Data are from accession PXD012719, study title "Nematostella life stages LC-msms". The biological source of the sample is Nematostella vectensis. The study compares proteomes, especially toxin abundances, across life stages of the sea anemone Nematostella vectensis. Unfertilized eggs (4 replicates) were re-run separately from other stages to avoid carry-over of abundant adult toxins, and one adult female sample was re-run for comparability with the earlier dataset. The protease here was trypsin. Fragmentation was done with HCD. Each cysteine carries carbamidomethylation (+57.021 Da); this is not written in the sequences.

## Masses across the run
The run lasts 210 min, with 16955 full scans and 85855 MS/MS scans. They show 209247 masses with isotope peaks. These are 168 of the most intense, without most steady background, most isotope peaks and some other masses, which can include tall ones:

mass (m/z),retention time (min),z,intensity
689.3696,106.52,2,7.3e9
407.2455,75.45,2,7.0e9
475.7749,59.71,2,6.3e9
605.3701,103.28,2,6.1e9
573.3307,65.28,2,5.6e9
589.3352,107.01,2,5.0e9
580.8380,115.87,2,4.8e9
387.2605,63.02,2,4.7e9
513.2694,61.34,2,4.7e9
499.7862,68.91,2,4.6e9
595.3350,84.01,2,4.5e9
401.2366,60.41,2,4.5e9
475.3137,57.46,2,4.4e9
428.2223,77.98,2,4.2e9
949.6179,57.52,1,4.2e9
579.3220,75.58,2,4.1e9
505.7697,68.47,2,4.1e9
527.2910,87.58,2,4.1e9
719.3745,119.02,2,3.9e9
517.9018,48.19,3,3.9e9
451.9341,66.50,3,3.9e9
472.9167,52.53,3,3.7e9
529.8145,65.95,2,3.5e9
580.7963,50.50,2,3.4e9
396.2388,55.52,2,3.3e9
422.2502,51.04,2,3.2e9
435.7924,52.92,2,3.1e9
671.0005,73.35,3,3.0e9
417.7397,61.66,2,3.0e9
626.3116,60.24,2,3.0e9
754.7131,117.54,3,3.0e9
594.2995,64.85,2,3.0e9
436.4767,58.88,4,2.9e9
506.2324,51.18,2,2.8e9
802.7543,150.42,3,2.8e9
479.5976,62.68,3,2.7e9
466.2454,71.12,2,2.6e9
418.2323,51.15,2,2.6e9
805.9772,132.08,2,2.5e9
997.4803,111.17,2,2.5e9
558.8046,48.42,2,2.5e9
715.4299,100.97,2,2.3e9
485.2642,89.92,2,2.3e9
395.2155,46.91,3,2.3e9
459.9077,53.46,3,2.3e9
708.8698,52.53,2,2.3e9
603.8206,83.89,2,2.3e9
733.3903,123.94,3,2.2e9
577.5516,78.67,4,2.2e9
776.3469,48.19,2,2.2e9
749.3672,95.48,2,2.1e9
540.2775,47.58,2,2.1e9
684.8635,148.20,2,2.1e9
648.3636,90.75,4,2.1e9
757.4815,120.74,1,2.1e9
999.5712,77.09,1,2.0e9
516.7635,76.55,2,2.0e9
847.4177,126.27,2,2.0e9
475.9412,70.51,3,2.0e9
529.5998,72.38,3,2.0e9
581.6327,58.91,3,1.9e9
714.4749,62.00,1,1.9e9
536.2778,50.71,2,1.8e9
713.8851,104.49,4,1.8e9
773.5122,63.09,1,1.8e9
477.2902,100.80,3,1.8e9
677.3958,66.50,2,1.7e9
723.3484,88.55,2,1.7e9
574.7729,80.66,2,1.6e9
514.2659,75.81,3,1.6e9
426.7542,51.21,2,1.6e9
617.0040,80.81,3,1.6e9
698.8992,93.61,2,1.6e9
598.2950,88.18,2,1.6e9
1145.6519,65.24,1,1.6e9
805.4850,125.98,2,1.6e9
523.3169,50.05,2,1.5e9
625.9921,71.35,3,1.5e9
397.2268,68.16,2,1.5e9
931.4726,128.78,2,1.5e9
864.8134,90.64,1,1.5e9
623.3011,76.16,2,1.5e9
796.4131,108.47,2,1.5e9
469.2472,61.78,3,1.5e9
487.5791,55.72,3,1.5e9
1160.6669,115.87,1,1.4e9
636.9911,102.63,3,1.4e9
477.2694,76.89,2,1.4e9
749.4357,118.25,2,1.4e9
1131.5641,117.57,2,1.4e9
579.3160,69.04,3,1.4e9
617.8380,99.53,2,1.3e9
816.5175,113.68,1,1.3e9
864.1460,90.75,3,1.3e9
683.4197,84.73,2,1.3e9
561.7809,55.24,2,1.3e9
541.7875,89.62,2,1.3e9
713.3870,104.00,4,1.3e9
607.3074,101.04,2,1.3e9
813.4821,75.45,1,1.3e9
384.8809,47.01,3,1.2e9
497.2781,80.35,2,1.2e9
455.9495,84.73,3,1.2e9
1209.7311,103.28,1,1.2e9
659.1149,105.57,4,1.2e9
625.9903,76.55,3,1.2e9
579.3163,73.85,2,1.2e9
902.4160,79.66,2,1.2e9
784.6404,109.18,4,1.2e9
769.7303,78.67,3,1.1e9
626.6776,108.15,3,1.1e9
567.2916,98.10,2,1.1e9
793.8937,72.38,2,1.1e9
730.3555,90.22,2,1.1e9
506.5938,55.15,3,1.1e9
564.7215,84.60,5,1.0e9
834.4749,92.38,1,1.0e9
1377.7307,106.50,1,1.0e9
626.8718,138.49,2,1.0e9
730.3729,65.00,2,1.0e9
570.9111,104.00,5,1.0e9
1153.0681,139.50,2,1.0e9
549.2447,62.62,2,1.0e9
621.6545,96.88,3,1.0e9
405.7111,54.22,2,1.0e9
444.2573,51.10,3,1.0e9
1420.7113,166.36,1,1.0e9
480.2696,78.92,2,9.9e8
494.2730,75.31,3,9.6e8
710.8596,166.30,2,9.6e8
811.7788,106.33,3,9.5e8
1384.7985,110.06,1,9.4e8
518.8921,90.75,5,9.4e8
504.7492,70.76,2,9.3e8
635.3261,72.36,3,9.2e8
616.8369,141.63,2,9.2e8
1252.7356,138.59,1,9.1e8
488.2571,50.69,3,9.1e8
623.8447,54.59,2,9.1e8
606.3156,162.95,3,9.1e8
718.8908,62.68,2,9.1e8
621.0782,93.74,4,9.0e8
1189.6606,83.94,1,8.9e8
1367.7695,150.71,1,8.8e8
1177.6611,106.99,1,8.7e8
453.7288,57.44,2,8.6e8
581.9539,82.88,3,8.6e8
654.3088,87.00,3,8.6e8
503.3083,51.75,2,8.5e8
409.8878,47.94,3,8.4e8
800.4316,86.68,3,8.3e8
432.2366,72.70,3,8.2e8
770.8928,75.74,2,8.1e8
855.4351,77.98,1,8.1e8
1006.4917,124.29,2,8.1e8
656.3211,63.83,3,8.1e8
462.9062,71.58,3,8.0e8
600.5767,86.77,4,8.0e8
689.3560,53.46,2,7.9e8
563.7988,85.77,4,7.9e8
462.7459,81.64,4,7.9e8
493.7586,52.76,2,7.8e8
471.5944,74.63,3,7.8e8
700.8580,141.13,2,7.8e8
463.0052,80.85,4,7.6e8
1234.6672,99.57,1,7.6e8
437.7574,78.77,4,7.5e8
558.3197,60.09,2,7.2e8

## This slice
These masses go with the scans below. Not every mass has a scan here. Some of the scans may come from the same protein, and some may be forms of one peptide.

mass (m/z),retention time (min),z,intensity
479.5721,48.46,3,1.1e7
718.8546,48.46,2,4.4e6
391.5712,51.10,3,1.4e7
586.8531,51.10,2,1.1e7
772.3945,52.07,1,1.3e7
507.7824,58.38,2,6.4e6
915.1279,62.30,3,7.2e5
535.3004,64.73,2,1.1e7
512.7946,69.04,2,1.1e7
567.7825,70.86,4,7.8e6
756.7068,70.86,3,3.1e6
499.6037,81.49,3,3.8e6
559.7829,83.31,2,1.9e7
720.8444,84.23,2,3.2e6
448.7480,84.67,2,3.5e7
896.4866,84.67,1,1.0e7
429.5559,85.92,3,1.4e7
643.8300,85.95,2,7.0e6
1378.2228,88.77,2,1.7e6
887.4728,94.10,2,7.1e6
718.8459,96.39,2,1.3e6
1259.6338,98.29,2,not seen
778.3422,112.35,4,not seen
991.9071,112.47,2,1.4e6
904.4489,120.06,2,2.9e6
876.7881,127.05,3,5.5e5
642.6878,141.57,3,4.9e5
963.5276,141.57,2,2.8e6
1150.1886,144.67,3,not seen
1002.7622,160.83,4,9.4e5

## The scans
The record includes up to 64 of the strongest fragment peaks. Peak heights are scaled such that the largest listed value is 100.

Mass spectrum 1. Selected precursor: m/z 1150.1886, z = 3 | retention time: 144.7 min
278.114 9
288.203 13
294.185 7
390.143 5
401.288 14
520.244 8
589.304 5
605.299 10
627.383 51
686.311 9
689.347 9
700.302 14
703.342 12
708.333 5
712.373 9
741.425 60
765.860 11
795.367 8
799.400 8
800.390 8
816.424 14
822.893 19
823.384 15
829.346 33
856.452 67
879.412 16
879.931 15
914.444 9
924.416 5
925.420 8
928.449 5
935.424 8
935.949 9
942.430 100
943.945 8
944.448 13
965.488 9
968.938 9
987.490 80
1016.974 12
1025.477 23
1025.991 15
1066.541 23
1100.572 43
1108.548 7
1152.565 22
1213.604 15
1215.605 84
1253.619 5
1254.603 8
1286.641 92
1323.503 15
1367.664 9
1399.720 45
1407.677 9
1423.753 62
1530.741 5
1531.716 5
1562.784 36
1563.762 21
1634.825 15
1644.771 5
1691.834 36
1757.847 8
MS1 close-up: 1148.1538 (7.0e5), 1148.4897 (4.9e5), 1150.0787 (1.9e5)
What each peak is: y6 689.35 | y8 965.49 | y9 1066.54 | y10 1213.60 | y12 1423.75 | y12^2 712.37 | b12 1323.50
Top candidate: VLECFDQGDSDGIASCAAQ(+0.98)PLFTYLDNEIAK
Posterior probability: 30%
Also possible: VLECFDQGDSDGIASCAAQPLFTYLDNEIAK isolated at M+1 (25%)
Source protein: Gamma-soluble NSF attachment protein (NEMVEDRAFT_v1g245363, A7SHU4), if the peptide is right

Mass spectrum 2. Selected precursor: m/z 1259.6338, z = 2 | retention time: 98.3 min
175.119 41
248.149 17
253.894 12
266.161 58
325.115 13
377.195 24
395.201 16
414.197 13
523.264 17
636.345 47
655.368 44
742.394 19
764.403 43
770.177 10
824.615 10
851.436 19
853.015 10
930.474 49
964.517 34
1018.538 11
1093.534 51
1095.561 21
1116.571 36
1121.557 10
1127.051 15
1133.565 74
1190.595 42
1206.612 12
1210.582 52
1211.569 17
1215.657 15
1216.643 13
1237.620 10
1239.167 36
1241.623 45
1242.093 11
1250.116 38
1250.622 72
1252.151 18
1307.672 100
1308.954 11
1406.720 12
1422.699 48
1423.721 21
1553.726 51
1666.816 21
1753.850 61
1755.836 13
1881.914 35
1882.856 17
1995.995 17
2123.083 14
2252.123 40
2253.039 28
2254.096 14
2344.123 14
What each peak is: y1 175.12 | y5 655.37 | y6 742.39 | y8 930.47 | y9 1093.53 | y10 1206.61 | y11 1307.67 | y12 1422.70 | y13 1553.73 | y14 1666.82 | y15 1753.85 | y16 1881.91 | y18 2123.08 | y19 2252.12 | y20^2 1190.60 | b2 266.16 | b3 395.20 | b4 523.26 | b5 636.35 | b6 764.40 | b7 851.44 | b8 964.52 | b9 1095.56 | b10 1210.58 | b2-18 248.15 | b3-18 377.20 | b12-18 1406.72 | precursor-18^2 1250.12 | precursor-17^2 1250.62
Top candidate: HKEQLQSLMDTLYSTSPHFVR isolated at M+1
Posterior probability: 99%
Source protein: Myosin motor domain-containing protein (NEMVEDRAFT_v1g4553, A7RUF9)

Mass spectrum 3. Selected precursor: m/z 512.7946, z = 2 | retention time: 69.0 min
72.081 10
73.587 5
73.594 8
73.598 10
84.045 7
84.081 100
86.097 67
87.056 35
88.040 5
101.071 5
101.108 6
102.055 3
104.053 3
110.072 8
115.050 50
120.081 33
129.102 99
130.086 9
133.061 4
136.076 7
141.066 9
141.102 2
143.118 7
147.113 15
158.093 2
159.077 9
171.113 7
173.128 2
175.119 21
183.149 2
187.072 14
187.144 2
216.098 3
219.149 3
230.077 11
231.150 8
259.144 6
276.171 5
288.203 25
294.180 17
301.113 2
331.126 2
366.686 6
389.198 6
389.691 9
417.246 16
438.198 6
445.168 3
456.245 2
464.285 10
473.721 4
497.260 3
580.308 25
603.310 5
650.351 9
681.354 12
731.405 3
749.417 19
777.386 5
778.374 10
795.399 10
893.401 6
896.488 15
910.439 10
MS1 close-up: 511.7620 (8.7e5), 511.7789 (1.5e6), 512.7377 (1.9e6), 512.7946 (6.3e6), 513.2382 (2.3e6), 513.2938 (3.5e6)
What each peak is: y1 147.11 | y2 294.18 | y4 464.29 | y6 650.35 | y7 749.42 | y8 896.49 | b2 276.17 | b7 731.41 | y1-18 129.10 | y1-17 130.09 | b2-17 259.14 | a1 101.11 | imm. V 72.08 | imm. K-17 84.08 | imm. L/I 86.10 | imm. D 88.04 | imm. F 120.08
Top candidate: KFVADGLFK
Posterior probability: 99%
Source protein: 40S ribosomal protein S3 (NEMVEDRAFT_v1g158071, A7RFX1)

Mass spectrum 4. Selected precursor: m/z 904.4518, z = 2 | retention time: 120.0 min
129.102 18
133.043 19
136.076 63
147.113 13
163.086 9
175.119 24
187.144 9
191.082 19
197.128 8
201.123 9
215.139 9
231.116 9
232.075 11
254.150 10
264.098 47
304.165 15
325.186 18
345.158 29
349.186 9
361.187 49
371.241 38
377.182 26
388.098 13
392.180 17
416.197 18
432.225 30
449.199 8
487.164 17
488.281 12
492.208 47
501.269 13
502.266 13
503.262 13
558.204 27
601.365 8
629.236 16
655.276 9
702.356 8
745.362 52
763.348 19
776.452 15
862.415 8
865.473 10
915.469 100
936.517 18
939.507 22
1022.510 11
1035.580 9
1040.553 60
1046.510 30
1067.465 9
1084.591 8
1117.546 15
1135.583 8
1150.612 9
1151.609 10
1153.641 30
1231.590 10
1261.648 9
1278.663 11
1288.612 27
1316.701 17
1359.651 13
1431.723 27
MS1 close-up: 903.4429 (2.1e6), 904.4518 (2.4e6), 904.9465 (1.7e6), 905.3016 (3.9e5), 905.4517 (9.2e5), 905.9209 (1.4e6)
What each peak is: y1 175.12 | y6 776.45 | y7 939.51 | y8 1040.55 | y9 1153.64 | y10 1316.70 | y11 1431.72 | b2 264.10 | b3 377.18 | b4 492.21 | b5 655.28 | a3 349.19 | internal YID 392.18 | imm. Y 136.08
Top candidate: (+43.01)-GYIDYITYTQMLKR
Posterior probability: 85%
Source protein: EF-hand domain-containing protein (NEMVEDRAFT_v1g163008, A7RUX1)

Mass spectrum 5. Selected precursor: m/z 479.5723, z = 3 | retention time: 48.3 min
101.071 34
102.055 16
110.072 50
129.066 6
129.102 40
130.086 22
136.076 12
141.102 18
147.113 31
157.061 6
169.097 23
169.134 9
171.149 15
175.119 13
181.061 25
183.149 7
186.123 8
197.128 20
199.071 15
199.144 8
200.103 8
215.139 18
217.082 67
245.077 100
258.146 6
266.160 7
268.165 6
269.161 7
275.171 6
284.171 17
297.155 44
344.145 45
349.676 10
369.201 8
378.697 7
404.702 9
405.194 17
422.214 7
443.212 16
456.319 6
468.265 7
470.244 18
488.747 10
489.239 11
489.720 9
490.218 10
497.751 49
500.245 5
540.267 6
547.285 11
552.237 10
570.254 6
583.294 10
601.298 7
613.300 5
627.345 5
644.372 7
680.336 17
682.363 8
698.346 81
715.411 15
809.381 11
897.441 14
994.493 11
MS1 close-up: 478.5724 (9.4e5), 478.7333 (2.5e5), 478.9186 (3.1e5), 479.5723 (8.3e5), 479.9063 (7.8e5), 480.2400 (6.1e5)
What each peak is: y1 147.11 | y2 284.17 | y4 500.25 | y5 601.30 | y6 698.35 | y6^2 349.68 | y8 897.44 | y9 994.49 | y9^2 497.75 | y10^2 547.29 | b2 245.08 | b3 344.15 | b4 443.21 | b5 540.27 | y1-18 129.10 | y1-17 130.09 | y2-18 266.16 | y6-18 680.34 | y7-17 809.38 | y7-18^2 404.70 | y7-17^2 405.19 | y9-18^2 488.75 | y9-17^2 489.24 | a2 217.08 | internal PA-28 141.10 | internal PA 169.10 | internal VP-28 169.13 | internal VV-28 171.15 | internal VP 197.13 | internal VV 199.14 | internal AQ 200.10 | internal VPA 268.17 | internal PAQ 297.16 | internal PTSEH 552.24 | imm. Q 101.07 | imm. E 102.06 | imm. H 110.07
Top candidate: DEVVPAQPTSEHK
Posterior probability: 99%
Source protein: 40S ribosomal protein S3 (NEMVEDRAFT_v1g158071, A7RFX1)

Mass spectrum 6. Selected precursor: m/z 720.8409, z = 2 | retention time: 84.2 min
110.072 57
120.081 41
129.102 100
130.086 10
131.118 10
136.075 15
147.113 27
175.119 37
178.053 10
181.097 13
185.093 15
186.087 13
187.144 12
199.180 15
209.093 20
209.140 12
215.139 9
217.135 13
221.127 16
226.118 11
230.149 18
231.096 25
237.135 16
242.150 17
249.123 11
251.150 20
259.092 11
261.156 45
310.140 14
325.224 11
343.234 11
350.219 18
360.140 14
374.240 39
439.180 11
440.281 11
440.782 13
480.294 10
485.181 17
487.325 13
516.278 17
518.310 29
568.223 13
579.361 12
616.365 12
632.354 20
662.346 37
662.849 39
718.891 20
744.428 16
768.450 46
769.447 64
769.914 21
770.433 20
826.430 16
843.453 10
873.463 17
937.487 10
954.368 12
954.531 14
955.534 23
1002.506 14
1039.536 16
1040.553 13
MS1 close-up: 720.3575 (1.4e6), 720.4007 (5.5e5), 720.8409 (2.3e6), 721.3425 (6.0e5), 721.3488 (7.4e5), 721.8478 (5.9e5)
What each peak is: y1 147.11 | y2 261.16 | y3 374.24 | y4 487.33 | y5 616.37 | y6 744.43 | y7 873.46 | y8 1002.51 | b2 209.09 | b3 310.14 | b4 439.18 | b5 568.22 | b8 954.37 | y1-18 129.10 | y1-17 130.09 | a2 181.10 | internal TEE 360.14
Top candidate: (-17.03)-QPTEEEQEILNK
Posterior probability: 90%
Source protein: 40S ribosomal protein S8 (NEMVEDRAFT_v1g195152, A7T0C1)

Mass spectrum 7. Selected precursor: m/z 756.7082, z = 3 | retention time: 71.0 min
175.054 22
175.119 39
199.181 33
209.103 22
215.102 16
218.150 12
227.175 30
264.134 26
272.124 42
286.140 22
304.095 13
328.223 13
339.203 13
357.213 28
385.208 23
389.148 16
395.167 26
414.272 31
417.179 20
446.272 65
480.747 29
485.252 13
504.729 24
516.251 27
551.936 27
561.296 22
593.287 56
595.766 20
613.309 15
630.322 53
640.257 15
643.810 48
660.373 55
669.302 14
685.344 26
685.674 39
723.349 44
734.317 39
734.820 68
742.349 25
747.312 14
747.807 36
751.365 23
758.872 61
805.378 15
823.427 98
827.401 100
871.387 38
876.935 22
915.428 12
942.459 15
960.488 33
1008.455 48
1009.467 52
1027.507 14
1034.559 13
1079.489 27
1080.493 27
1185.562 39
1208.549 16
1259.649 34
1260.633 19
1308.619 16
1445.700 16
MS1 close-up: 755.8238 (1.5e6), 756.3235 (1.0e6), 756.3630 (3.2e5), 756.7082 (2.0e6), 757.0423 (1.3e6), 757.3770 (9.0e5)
What each peak is: y1 175.12 | y4 446.27 | y5 561.30 | y6 660.37 | y8 960.49 | y8^2 480.75 | y11 1259.65 | y11^2 630.32 | y14^2 758.87 | y15^2 827.40 | y16^2 876.94 | y17^2 942.46 | y19^2 1027.51 | y19^3 685.34 | b2 215.10 | b3 272.12 | b4 385.21 | b5 516.25 | b10 1009.47 | b13 1308.62 | b14 1445.70 | b14^2 723.35 | a4 357.21 | internal HA 209.10 | internal DGL 286.14 | internal HAGE 395.17 | internal DGLM 417.18 | y19^3 iso1 685.67
Top candidate: VDGLMVHAGEPTTHYVDTAVR
Posterior probability: 99%
Source protein: 40S ribosomal protein S3 (NEMVEDRAFT_v1g158071, A7RFX1)

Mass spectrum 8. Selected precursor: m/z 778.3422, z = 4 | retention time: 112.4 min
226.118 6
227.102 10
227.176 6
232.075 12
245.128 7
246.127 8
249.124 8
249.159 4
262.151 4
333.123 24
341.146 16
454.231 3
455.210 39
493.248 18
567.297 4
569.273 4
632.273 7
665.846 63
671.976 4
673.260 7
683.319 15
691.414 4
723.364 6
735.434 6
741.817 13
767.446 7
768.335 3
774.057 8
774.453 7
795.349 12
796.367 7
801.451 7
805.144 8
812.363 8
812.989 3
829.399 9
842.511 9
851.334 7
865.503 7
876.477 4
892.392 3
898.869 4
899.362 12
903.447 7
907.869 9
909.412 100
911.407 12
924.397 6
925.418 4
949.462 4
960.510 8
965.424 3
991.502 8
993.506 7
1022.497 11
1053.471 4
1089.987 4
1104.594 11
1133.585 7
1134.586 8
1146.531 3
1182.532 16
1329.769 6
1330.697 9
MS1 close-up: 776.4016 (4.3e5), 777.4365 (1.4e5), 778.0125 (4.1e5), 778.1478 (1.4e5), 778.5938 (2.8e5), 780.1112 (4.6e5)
What each peak is: y4 569.27 | y5 683.32 | y6 812.36 | y7 909.41 | y7^2 455.21 | y8 1022.50 | y9 1182.53 | b2 232.08 | b3 333.12 | b6 673.26 | b14^2 851.33 | b15^2 907.87 | y7-17 892.39 | b7-18 768.34 | b15-18^2 898.87 | internal PQ 226.12 | internal PE 227.10 | internal LL 227.18 | internal PQD 341.15 | internal PQDL 454.23
Top candidate: CATPQDLMNMQHCNLLCLPENYQMK isolated at M+1
Posterior probability: 90%
Source protein: N-terminal amino-acid N(alpha)-acetyltransferase NatA (NEMVEDRAFT_v1g230324, A7SJ87)

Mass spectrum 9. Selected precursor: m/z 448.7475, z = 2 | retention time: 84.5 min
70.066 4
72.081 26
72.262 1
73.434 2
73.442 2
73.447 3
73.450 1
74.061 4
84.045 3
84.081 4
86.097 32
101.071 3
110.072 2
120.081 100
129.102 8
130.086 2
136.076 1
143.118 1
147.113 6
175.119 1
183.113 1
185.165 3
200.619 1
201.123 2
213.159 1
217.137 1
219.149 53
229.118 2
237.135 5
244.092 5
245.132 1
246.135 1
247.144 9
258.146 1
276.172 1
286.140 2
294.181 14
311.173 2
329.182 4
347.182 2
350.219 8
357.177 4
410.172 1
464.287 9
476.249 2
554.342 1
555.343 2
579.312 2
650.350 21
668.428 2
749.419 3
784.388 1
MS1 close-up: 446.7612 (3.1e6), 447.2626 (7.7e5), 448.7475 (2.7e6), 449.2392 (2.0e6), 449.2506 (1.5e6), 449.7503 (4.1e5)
Compared with scan 3, the neutral mass is about 128.09 Da lighter. Recurring here: that scan's y1, y2, y4, y6 and y7.
What each peak is: y1 147.11 | y2 294.18 | y4 464.29 | y5 579.31 | y6 650.35 | y7 749.42 | b2 247.14 | y1-18 129.10 | y1-17 130.09 | y2-18 276.17 | a2 219.15 | internal ADG 244.09 | internal VAD 286.14 | internal ADGL 357.18 | imm. V 72.08 | imm. K-17 84.08 | imm. L/I 86.10 | imm. F 120.08
Top candidate: FVADGLFK
Posterior probability: 99%
Source protein: 40S ribosomal protein S3 (NEMVEDRAFT_v1g158071, A7RFX1)

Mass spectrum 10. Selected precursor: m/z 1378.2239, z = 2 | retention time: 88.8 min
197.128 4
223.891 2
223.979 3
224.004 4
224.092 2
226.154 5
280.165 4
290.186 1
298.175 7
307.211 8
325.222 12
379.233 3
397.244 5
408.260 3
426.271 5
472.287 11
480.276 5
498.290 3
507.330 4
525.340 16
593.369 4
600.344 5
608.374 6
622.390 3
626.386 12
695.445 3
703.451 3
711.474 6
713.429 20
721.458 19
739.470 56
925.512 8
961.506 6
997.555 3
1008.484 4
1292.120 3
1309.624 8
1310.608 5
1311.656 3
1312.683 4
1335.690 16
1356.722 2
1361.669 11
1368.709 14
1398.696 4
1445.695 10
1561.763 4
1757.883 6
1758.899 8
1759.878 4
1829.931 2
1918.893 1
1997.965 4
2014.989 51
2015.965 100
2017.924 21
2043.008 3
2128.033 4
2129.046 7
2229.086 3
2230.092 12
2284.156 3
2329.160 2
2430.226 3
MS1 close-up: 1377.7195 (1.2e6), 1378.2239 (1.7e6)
What each peak is: y4 472.29 | y5 600.34 | y6 713.43 | y8 925.51 | y12 1311.66 | y13 1398.70 | y14 1561.76 | y16 1757.88 | y18 2014.99 | y19 2128.03 | y20 2229.09 | b2 226.15 | b3 325.22 | b4 426.27 | b5 525.34 | b6 626.39 | b7 739.47 | y18-17 1997.97 | b3-18 307.21 | b4-18 408.26 | b5-18 507.33 | b6-18 608.37 | b7-18 721.46 | a7 711.47 | precursor-17^2 1368.71 | internal PV 197.13 | internal PVT-18 280.17 | internal PVT 298.18 | internal PVTV 397.24 | internal PVTVT 498.29 | y16 iso1 1758.90 | y19 iso1 2129.05 | y20 iso1 2230.09
Top candidate: KPVTVTIPCPVYSGQSNPDIQPSLR isolated at M+2
Posterior probability: 98%
Source protein: ZU5 domain-containing protein (NEMVEDRAFT_v1g92223, A7RSW5)

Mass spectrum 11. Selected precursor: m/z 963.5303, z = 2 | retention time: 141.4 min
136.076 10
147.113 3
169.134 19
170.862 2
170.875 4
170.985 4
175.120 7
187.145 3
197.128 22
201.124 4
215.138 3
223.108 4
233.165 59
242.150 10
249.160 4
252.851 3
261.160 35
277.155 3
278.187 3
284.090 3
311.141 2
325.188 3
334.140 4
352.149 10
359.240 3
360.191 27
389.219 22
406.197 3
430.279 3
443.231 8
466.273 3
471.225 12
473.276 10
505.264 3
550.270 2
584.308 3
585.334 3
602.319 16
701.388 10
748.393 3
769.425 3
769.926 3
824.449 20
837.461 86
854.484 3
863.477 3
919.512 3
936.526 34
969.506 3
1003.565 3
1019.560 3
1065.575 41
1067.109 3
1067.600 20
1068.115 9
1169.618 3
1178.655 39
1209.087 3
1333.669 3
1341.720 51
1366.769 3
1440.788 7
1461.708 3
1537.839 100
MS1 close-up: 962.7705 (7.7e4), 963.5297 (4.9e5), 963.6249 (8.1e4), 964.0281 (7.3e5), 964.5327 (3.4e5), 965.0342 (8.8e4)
What each peak is: y1 175.12 | y3 359.24 | y4 430.28 | y7 837.46 | y8 936.53 | y9 1065.58 | y10 1178.66 | y11 1341.72 | y12 1440.79 | y13 1537.84 | y13^2 769.43 | b2 261.16 | b3 389.22 | b5 585.33 | y8-17 919.51 | y14-18^2 824.45 | b10-17 1169.62 | a2 233.17 | internal PV-28 169.13 | internal PV 197.13 | internal LQ 242.15 | internal YL-28 249.16 | internal YL 277.16 | internal YF 311.14 | internal QPV 325.19 | internal PVY 360.19 | internal YLE 406.20 | internal PVYL 473.28 | internal VYLE 505.26 | internal PVYLE 602.32 | internal PVYLEV 701.39 | imm. Y 136.08 | y13^2 iso1 769.93
Top candidate: FLQPVYLEVPYFAALR
Posterior probability: 99%
Source protein: ZU5 domain-containing protein (NEMVEDRAFT_v1g92223, A7RSW5)

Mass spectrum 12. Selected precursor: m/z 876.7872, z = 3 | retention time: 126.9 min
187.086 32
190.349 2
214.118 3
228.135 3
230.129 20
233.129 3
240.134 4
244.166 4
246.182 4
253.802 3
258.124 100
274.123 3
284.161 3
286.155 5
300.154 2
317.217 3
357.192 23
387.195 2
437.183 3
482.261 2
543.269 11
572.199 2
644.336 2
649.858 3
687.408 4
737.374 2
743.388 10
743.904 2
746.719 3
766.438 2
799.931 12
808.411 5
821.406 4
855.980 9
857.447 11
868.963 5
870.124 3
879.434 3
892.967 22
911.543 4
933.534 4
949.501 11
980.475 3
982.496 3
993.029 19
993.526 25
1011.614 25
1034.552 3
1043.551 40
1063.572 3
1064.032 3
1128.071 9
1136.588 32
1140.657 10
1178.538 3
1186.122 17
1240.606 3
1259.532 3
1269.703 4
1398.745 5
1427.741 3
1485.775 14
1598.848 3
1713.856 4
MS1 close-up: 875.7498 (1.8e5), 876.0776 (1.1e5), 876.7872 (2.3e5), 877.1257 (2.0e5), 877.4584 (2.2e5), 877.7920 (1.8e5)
What each peak is: y2 246.18 | y3 317.22 | y6 687.41 | y9 1011.61 | y10 1140.66 | y11 1269.70 | y12 1398.75 | y13 1485.78 | y13^2 743.39 | y14 1598.85 | y14^2 799.93 | y15 1713.86 | y15^2 857.45 | y16^2 892.97 | y17^2 949.50 | y18^2 993.03 | y19^2 1043.55 | y20^2 1136.59 | y21^2 1186.12 | b2 258.12 | b3 357.19 | b4 543.27 | y19-18^2 1034.55 | y20-17^2 1128.07 | a2 230.13 | internal WV 286.16 | internal LAD 300.15 | y18^2 iso1 993.53
Top candidate: AWVWTSLADLSEEEPKVEQLAVK
Posterior probability: 99%
Source protein: RanBD1 domain-containing protein (NEMVEDRAFT_v1g55822, A7SEF1)

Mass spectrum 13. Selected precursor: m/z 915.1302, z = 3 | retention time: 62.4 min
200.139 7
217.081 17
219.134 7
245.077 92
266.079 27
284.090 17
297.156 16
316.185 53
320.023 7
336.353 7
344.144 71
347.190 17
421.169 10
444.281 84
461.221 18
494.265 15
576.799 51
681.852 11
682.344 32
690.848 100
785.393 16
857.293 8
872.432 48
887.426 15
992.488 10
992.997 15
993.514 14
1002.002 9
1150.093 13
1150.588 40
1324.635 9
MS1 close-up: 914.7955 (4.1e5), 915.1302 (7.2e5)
What each peak is: y2 219.13 | y3 316.19 | y19^2 1002.00 | y22^2 1150.09 | b2 245.08 | b3 344.14 | y19-18^2 993.00 | y19-17^2 993.51 | a2 217.08 | internal PAQ 297.16 | y22^2 iso1 1150.59
Top candidate: DEVVPAQPTSEHKGGKQEPSQPVPSL isolated at M+2
Posterior probability: 60%
Source protein: 40S ribosomal protein S3 (NEMVEDRAFT_v1g158071, A7RFX1), if the peptide is right

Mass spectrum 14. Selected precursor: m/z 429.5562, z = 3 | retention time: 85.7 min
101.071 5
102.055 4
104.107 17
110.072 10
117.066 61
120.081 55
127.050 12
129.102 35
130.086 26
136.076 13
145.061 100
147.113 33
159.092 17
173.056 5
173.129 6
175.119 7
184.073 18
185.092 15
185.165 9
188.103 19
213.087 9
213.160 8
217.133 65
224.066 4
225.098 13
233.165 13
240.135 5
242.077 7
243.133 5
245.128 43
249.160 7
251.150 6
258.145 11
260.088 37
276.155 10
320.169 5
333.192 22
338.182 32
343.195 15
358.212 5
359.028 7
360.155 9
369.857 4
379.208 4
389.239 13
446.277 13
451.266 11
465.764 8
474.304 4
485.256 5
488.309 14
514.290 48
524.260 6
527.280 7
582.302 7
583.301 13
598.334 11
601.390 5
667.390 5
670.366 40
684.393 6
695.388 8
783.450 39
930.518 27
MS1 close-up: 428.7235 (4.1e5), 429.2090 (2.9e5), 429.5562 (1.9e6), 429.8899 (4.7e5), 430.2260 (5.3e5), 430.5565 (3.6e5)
What each peak is: y1 147.11 | y2 333.19 | y3 446.28 | y5 670.37 | y6 783.45 | y7 930.52 | y7^2 465.76 | y8^2 514.29 | y8^3 343.20 | b2 145.06 | b3 260.09 | y1-18 129.10 | y1-17 130.09 | b2-18 127.05 | b3-18 242.08 | a2 117.07 | internal GD 173.06 | internal DP-28 185.09 | internal DP 213.09 | internal PF-28 217.13 | internal SH 225.10 | internal PF 245.13 | internal HL 251.15 | internal ISH-18 320.17 | internal ISH 338.18 | internal PFI 358.21 | internal DPF 360.16 | internal ISHL 451.27 | internal SHLW 524.26 | internal PFISH 582.30 | internal PFISHL 695.39 | imm. H 110.07 | imm. F 120.08 | imm. W 159.09
Top candidate: SGDPFISHLWK
Posterior probability: 99%
Source protein: Myosin motor domain-containing protein (NEMVEDRAFT_v1g4553, A7RUF9)

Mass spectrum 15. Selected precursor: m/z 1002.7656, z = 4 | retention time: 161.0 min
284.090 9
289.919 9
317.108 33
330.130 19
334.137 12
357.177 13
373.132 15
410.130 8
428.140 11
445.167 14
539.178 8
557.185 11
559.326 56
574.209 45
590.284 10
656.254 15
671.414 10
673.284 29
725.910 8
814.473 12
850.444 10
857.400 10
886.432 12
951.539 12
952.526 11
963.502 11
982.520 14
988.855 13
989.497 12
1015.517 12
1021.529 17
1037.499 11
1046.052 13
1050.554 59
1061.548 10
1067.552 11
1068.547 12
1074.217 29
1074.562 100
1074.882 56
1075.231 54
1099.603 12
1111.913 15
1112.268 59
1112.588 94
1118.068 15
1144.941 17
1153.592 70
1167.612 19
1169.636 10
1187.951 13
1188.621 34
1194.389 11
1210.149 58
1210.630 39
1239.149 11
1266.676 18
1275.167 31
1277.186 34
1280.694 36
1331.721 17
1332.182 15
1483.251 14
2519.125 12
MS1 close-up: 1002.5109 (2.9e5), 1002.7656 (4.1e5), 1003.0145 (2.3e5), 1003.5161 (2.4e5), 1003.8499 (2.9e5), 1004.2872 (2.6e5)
What each peak is: y5 559.33 | y8 814.47 | y9 951.54 | y11 1167.61 | y12 1280.69 | y14^2 725.91 | y23^2 1239.15 | y29^3 1021.53 | y30^3 1050.55 | y31^3 1074.22 | y32^3 1111.91 | y33^3 1144.94 | y34^3 1187.95 | b3 317.11 | b4 445.17 | b5 574.21 | b6 673.28 | b8 857.40 | b4-17 428.14 | b5-17 557.19 | b6-17 656.25 | internal QEV 357.18 | internal DQE 373.13
Top candidate: SNDQEVLASVCAAIANIAKDEENLAVITDHGVVPMLAK isolated at M+2
Posterior probability: 75%
Also possible: SNDQEVLASVCAAIAN(+0.98)IAKDEENLAVITDHGVVPMLAK isolated at M+1 (5%); SNDQEVLASVCAAIANIAKDEEN(+0.98)LAVITDHGVVPMLAK isolated at M+1 (5%)
Source protein: Armadillo repeat-containing protein 4 (NEMVEDRAFT_v1g96973, A7RXR2)

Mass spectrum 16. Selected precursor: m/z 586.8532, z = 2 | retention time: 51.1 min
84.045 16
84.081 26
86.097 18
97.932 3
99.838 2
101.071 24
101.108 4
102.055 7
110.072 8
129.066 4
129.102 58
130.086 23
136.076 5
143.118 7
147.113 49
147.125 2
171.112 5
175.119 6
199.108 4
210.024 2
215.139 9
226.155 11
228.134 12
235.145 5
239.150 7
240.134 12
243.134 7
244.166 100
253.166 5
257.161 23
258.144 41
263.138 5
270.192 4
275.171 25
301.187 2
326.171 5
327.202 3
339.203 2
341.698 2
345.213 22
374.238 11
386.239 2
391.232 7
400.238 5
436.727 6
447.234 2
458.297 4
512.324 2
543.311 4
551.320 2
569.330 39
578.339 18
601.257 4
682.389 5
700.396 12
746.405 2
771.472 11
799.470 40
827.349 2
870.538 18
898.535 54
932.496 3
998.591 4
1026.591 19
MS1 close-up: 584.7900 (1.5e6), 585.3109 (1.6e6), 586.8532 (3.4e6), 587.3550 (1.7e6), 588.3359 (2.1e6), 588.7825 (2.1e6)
What each peak is: y1 147.11 | y2 275.17 | y3 374.24 | b2 270.19 | b4 512.32 | b6 700.40 | b7 799.47 | b7^2 400.24 | b8 898.54 | b9 1026.59 | y1-18 129.10 | y1-17 130.09 | y2-18 257.16 | y2-17 258.14 | y5-17 543.31 | b2-17 253.17 | b6-18 682.39 | b6-18^2 341.70 | b7-18^2 391.23 | a7 771.47 | a8 870.54 | precursor-17^2 578.34 | internal LT 215.14 | internal VQ 228.13 | internal EL 243.13 | internal VVQ 327.20 | imm. E-18 84.05 | imm. K-17 84.08 | imm. L/I 86.10 | imm. Q 101.07 | imm. K 101.11 | imm. E 102.06
Top candidate: IRELTSVVQK
Posterior probability: 99%
Source protein: 40S ribosomal protein S3 (NEMVEDRAFT_v1g158071, A7RFX1)

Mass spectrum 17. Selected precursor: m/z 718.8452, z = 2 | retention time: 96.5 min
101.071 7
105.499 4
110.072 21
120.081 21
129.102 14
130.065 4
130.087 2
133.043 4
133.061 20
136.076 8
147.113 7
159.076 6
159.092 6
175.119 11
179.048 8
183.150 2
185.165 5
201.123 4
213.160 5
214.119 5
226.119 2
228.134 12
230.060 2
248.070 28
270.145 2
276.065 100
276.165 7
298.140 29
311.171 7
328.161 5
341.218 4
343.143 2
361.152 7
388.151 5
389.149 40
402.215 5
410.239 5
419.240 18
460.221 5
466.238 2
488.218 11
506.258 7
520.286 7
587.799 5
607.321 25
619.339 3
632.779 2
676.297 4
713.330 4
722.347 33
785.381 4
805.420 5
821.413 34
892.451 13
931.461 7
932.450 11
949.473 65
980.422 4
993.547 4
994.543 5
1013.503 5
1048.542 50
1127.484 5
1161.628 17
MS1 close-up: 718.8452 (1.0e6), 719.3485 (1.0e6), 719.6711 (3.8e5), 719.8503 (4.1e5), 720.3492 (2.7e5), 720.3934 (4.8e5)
What each peak is: y1 175.12 | y3 419.24 | y4 520.29 | y5 607.32 | y6 722.35 | y7 821.41 | y8 949.47 | y9 1048.54 | y10 1161.63 | b2 276.07 | b3 389.15 | b4 488.22 | y3-17 402.22 | y8-18 931.46 | y8-17 932.45 | y8-18^2 466.24 | a2 248.07 | a3 361.15 | a4 460.22 | internal IV-28 185.17 | internal IV 213.16 | internal VQ 228.13 | internal IVQ 341.22 | imm. Q 101.07 | imm. F 120.08 | imm. C(cam) 133.04
Top candidate: N(+0.98)CIVQVDSTPFR
Posterior probability: 99%
Source protein: 40S ribosomal protein S8 (NEMVEDRAFT_v1g195152, A7T0C1)

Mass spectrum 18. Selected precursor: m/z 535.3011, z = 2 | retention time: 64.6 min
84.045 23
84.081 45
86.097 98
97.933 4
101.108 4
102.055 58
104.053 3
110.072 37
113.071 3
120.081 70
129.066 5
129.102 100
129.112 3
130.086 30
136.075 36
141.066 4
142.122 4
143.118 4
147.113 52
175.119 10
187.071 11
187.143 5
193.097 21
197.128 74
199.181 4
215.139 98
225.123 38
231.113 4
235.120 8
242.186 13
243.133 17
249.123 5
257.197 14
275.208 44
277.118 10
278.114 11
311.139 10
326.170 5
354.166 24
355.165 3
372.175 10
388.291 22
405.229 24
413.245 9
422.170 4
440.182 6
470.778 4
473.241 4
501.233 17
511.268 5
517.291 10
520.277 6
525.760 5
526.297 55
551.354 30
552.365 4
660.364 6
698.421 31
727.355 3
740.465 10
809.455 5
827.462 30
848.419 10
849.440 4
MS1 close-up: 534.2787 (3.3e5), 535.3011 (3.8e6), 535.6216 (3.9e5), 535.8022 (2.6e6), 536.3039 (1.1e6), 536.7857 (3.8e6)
What each peak is: y1 147.11 | y2 275.21 | y3 388.29 | y4 551.35 | y5 698.42 | y6 827.46 | y7^2 470.78 | b2 243.13 | b3 372.18 | y1-18 129.10 | y1-17 130.09 | y2-18 257.20 | y6-18 809.46 | y6-18^2 405.23 | b2-18 225.12 | b3-18 354.17 | b4-18 501.23 | a1 102.06 | a2 215.14 | precursor-18^2 526.30 | internal IK 242.19 | internal EF-28 249.12 | internal EF 277.12 | internal FY 311.14 | internal EFY-18 422.17 | internal EFY 440.18 | imm. E-18 84.05 | imm. K-17 84.08 | imm. L/I 86.10 | imm. K 101.11 | imm. F 120.08 | imm. Y 136.08
Top candidate: ELEFYIKK
Posterior probability: 99%
Source protein: 40S ribosomal protein S8 (NEMVEDRAFT_v1g195152, A7T0C1)

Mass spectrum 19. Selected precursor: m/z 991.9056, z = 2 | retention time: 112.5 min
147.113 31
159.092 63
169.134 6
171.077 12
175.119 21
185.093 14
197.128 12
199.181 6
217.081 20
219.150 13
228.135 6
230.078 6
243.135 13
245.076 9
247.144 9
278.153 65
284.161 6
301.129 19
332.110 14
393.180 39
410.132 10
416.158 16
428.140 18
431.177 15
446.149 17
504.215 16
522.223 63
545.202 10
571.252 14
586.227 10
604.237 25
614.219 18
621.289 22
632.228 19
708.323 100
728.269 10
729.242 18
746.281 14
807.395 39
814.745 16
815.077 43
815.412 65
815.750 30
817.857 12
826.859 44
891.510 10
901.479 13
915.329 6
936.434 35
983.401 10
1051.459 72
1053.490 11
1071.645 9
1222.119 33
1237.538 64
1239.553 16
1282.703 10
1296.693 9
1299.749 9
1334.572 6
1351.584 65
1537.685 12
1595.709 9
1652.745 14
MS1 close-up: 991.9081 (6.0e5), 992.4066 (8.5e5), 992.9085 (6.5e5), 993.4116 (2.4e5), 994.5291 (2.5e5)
What each peak is: y1 147.11 | y2 278.15 | y3 393.18 | y4 522.22 | y5 621.29 | y6 708.32 | y7 807.40 | y8 936.43 | y9 1051.46 | y10 1237.54 | y11 1351.58 | b2 217.08 | b3 332.11 | b5 446.15 | b6 632.23 | b7 746.28 | y4-18 504.22 | b5-18 428.14 | b6-18 614.22 | b7-18 728.27 | b7-17 729.24 | b8-17 915.33 | a6 604.24 | precursor-17^2 983.40 | internal DGG 230.08 | internal DE 245.08 | internal WN 301.13 | internal NWD 416.16 | internal DEVS 431.18 | internal NWDE 545.20 | imm. W 159.09
Top candidate: TDDGGWNWDEVSVEDMK
Posterior probability: 99%
Source protein: ZU5 domain-containing protein (NEMVEDRAFT_v1g92223, A7RSW5)

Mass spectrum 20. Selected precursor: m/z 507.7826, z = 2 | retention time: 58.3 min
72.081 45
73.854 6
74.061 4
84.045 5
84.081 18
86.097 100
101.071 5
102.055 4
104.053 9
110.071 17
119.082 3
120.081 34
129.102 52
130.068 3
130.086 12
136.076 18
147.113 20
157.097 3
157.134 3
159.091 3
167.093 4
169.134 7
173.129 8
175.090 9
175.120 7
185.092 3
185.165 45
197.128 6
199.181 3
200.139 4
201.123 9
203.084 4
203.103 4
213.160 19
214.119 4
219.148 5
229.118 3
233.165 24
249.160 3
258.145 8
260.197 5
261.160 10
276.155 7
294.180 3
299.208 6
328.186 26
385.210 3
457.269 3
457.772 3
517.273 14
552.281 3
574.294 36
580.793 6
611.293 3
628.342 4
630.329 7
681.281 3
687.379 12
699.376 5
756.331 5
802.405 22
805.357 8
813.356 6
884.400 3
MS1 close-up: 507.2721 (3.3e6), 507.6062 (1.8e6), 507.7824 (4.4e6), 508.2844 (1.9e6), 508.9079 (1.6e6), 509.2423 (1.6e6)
What each peak is: y1 175.12 | y5 517.27 | y6 574.29 | y7 687.38 | y8 802.41 | b2 213.16 | b3 328.19 | a2 185.17 | internal PS-28 157.10 | internal PS 185.09 | internal LD-28 201.12 | internal LD 229.12 | imm. V 72.08 | imm. T 74.06 | imm. L/I 86.10
Top candidate: VLDIGPSGTR
Posterior probability: 99%
Source protein: ZU5 domain-containing protein (NEMVEDRAFT_v1g92223, A7RSW5)

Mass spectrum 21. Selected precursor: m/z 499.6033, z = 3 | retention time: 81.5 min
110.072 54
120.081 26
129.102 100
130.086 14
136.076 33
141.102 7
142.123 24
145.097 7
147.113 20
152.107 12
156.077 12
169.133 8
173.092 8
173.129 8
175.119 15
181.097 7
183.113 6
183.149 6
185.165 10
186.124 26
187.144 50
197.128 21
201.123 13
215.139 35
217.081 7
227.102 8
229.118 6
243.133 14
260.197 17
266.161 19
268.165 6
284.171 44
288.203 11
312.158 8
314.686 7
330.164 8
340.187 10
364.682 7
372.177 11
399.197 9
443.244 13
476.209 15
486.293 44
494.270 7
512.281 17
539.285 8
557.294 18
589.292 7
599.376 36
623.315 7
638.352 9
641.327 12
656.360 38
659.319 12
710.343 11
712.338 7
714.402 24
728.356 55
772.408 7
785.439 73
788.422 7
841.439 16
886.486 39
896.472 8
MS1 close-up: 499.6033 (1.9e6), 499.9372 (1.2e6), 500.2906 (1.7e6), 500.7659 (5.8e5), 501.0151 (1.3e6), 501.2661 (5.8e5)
What each peak is: y1 147.11 | y2 284.17 | y3 399.20 | y4 512.28 | y5 641.33 | y6 728.36 | y6^2 364.68 | y7 841.44 | b2 186.12 | b5 557.29 | b6 656.36 | y1-18 129.10 | y1-17 130.09 | y2-18 266.16 | y4-18 494.27 | y5-18 623.32 | y5-18^2 312.16 | y6-18 710.34 | b3-18^2 141.10 | b5-18 539.29 | b6-18 638.35 | internal LSE 330.16 | internal IEE 372.18 | imm. H 110.07
Top candidate: GKIEEVLSELDHK
Posterior probability: 99%
Source protein: 6-pyruvoyl tetrahydrobiopterin synthase (NEMVEDRAFT_v1g242015, A7S0L6)
Likely interfering peptide: LTADLPELK, charge 2, m/z 500.29; its peaks: b2 215.14 | y2 260.20 | y4 486.29 | y5 599.38 | y6 714.40 | y7 785.44 | y8 886.49

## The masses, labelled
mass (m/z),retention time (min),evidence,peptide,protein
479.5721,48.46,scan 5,DEVVPAQPTSEHK,40S ribosomal protein S3 (A7RFX1)
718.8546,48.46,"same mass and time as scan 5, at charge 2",DEVVPAQPTSEHK,40S ribosomal protein S3 (A7RFX1)
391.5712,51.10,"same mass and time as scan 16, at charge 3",IRELTSVVQK,40S ribosomal protein S3 (A7RFX1)
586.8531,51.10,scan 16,IRELTSVVQK,40S ribosomal protein S3 (A7RFX1)
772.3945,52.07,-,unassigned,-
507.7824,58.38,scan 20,VLDIGPSGTR,ZU5 domain-containing protein (A7RSW5)
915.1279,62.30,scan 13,DEVVPAQPTSEHKGGKQEPSQPVPSL isolated at M+2 (uncertain),"40S ribosomal protein S3 (A7RFX1), if the peptide is right"
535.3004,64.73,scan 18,ELEFYIKK,40S ribosomal protein S8 (A7T0C1)
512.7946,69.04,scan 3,KFVADGLFK,40S ribosomal protein S3 (A7RFX1)
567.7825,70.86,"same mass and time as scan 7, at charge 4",VDGLMVHAGEPTTHYVDTAVR,40S ribosomal protein S3 (A7RFX1)
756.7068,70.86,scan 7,VDGLMVHAGEPTTHYVDTAVR,40S ribosomal protein S3 (A7RFX1)
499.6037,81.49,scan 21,GKIEEVLSELDHK,6-pyruvoyl tetrahydrobiopterin synthase (A7S0L6)
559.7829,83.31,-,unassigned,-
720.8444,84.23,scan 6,(-17.03)-QPTEEEQEILNK,40S ribosomal protein S8 (A7T0C1)
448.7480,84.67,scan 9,FVADGLFK,40S ribosomal protein S3 (A7RFX1)
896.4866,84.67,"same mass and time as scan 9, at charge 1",FVADGLFK,40S ribosomal protein S3 (A7RFX1)
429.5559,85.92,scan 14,SGDPFISHLWK,Myosin motor domain-containing protein (A7RUF9)
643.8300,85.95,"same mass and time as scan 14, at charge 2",SGDPFISHLWK,Myosin motor domain-containing protein (A7RUF9)
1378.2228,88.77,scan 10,KPVTVTIPCPVYSGQSNPDIQPSLR isolated at M+2,ZU5 domain-containing protein (A7RSW5)
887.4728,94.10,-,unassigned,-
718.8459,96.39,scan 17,N(+0.98)CIVQVDSTPFR,40S ribosomal protein S8 (A7T0C1)
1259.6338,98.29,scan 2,HKEQLQSLMDTLYSTSPHFVR isolated at M+1,Myosin motor domain-containing protein (A7RUF9)
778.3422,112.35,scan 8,CATPQDLMNMQHCNLLCLPENYQMK isolated at M+1,N-terminal amino-acid N(alpha)-acetyltransferase NatA (A7SJ87)
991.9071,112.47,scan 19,TDDGGWNWDEVSVEDMK,ZU5 domain-containing protein (A7RSW5)
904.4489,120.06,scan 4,(+43.01)-GYIDYITYTQMLKR,EF-hand domain-containing protein (A7RUX1)
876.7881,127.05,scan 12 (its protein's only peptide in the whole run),AWVWTSLADLSEEEPKVEQLAVK,RanBD1 domain-containing protein (A7SEF1) (rests on one peptide)
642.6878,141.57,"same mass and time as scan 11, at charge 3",FLQPVYLEVPYFAALR,ZU5 domain-containing protein (A7RSW5)
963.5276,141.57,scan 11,FLQPVYLEVPYFAALR,ZU5 domain-containing protein (A7RSW5)
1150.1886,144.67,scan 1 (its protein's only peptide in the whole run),VLECFDQGDSDGIASCAAQ(+0.98)PLFTYLDNEIAK (only a guess),"Gamma-soluble NSF attachment protein (A7SHU4), if the peptide is right (rests on one peptide)"
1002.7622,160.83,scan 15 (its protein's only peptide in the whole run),SNDQEVLASVCAAIANIAKDEENLAVITDHGVVPMLAK isolated at M+2 (uncertain),Armadillo repeat-containing protein 4 (A7RXR2) (rests on one peptide)

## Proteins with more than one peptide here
- Scans 2 and 14: 2 peptides of Myosin motor domain-containing protein (NEMVEDRAFT_v1g4553, A7RUF9). These scans cover residues 88-98 and 120-140 of its 168 residues.
- Scans 3, 5, 7, 9 and 16: 5 peptides of 40S ribosomal protein S3 (NEMVEDRAFT_v1g158071, A7RFX1). These scans cover residues 10-18, 66-75, 153-173 and 215-227 of its 240 residues. Scan 13 may belong here too.
- Scans 6, 17 and 18: 3 peptides of 40S ribosomal protein S8 (NEMVEDRAFT_v1g195152, A7T0C1). These scans cover residues 99-110, 128-139 and 194-201 of its 208 residues.
- Scans 10, 11, 19 and 20: 4 peptides of ZU5 domain-containing protein (NEMVEDRAFT_v1g92223, A7RSW5). These scans cover residues 78-103, 114-130 and 250-274 of its 437 residues.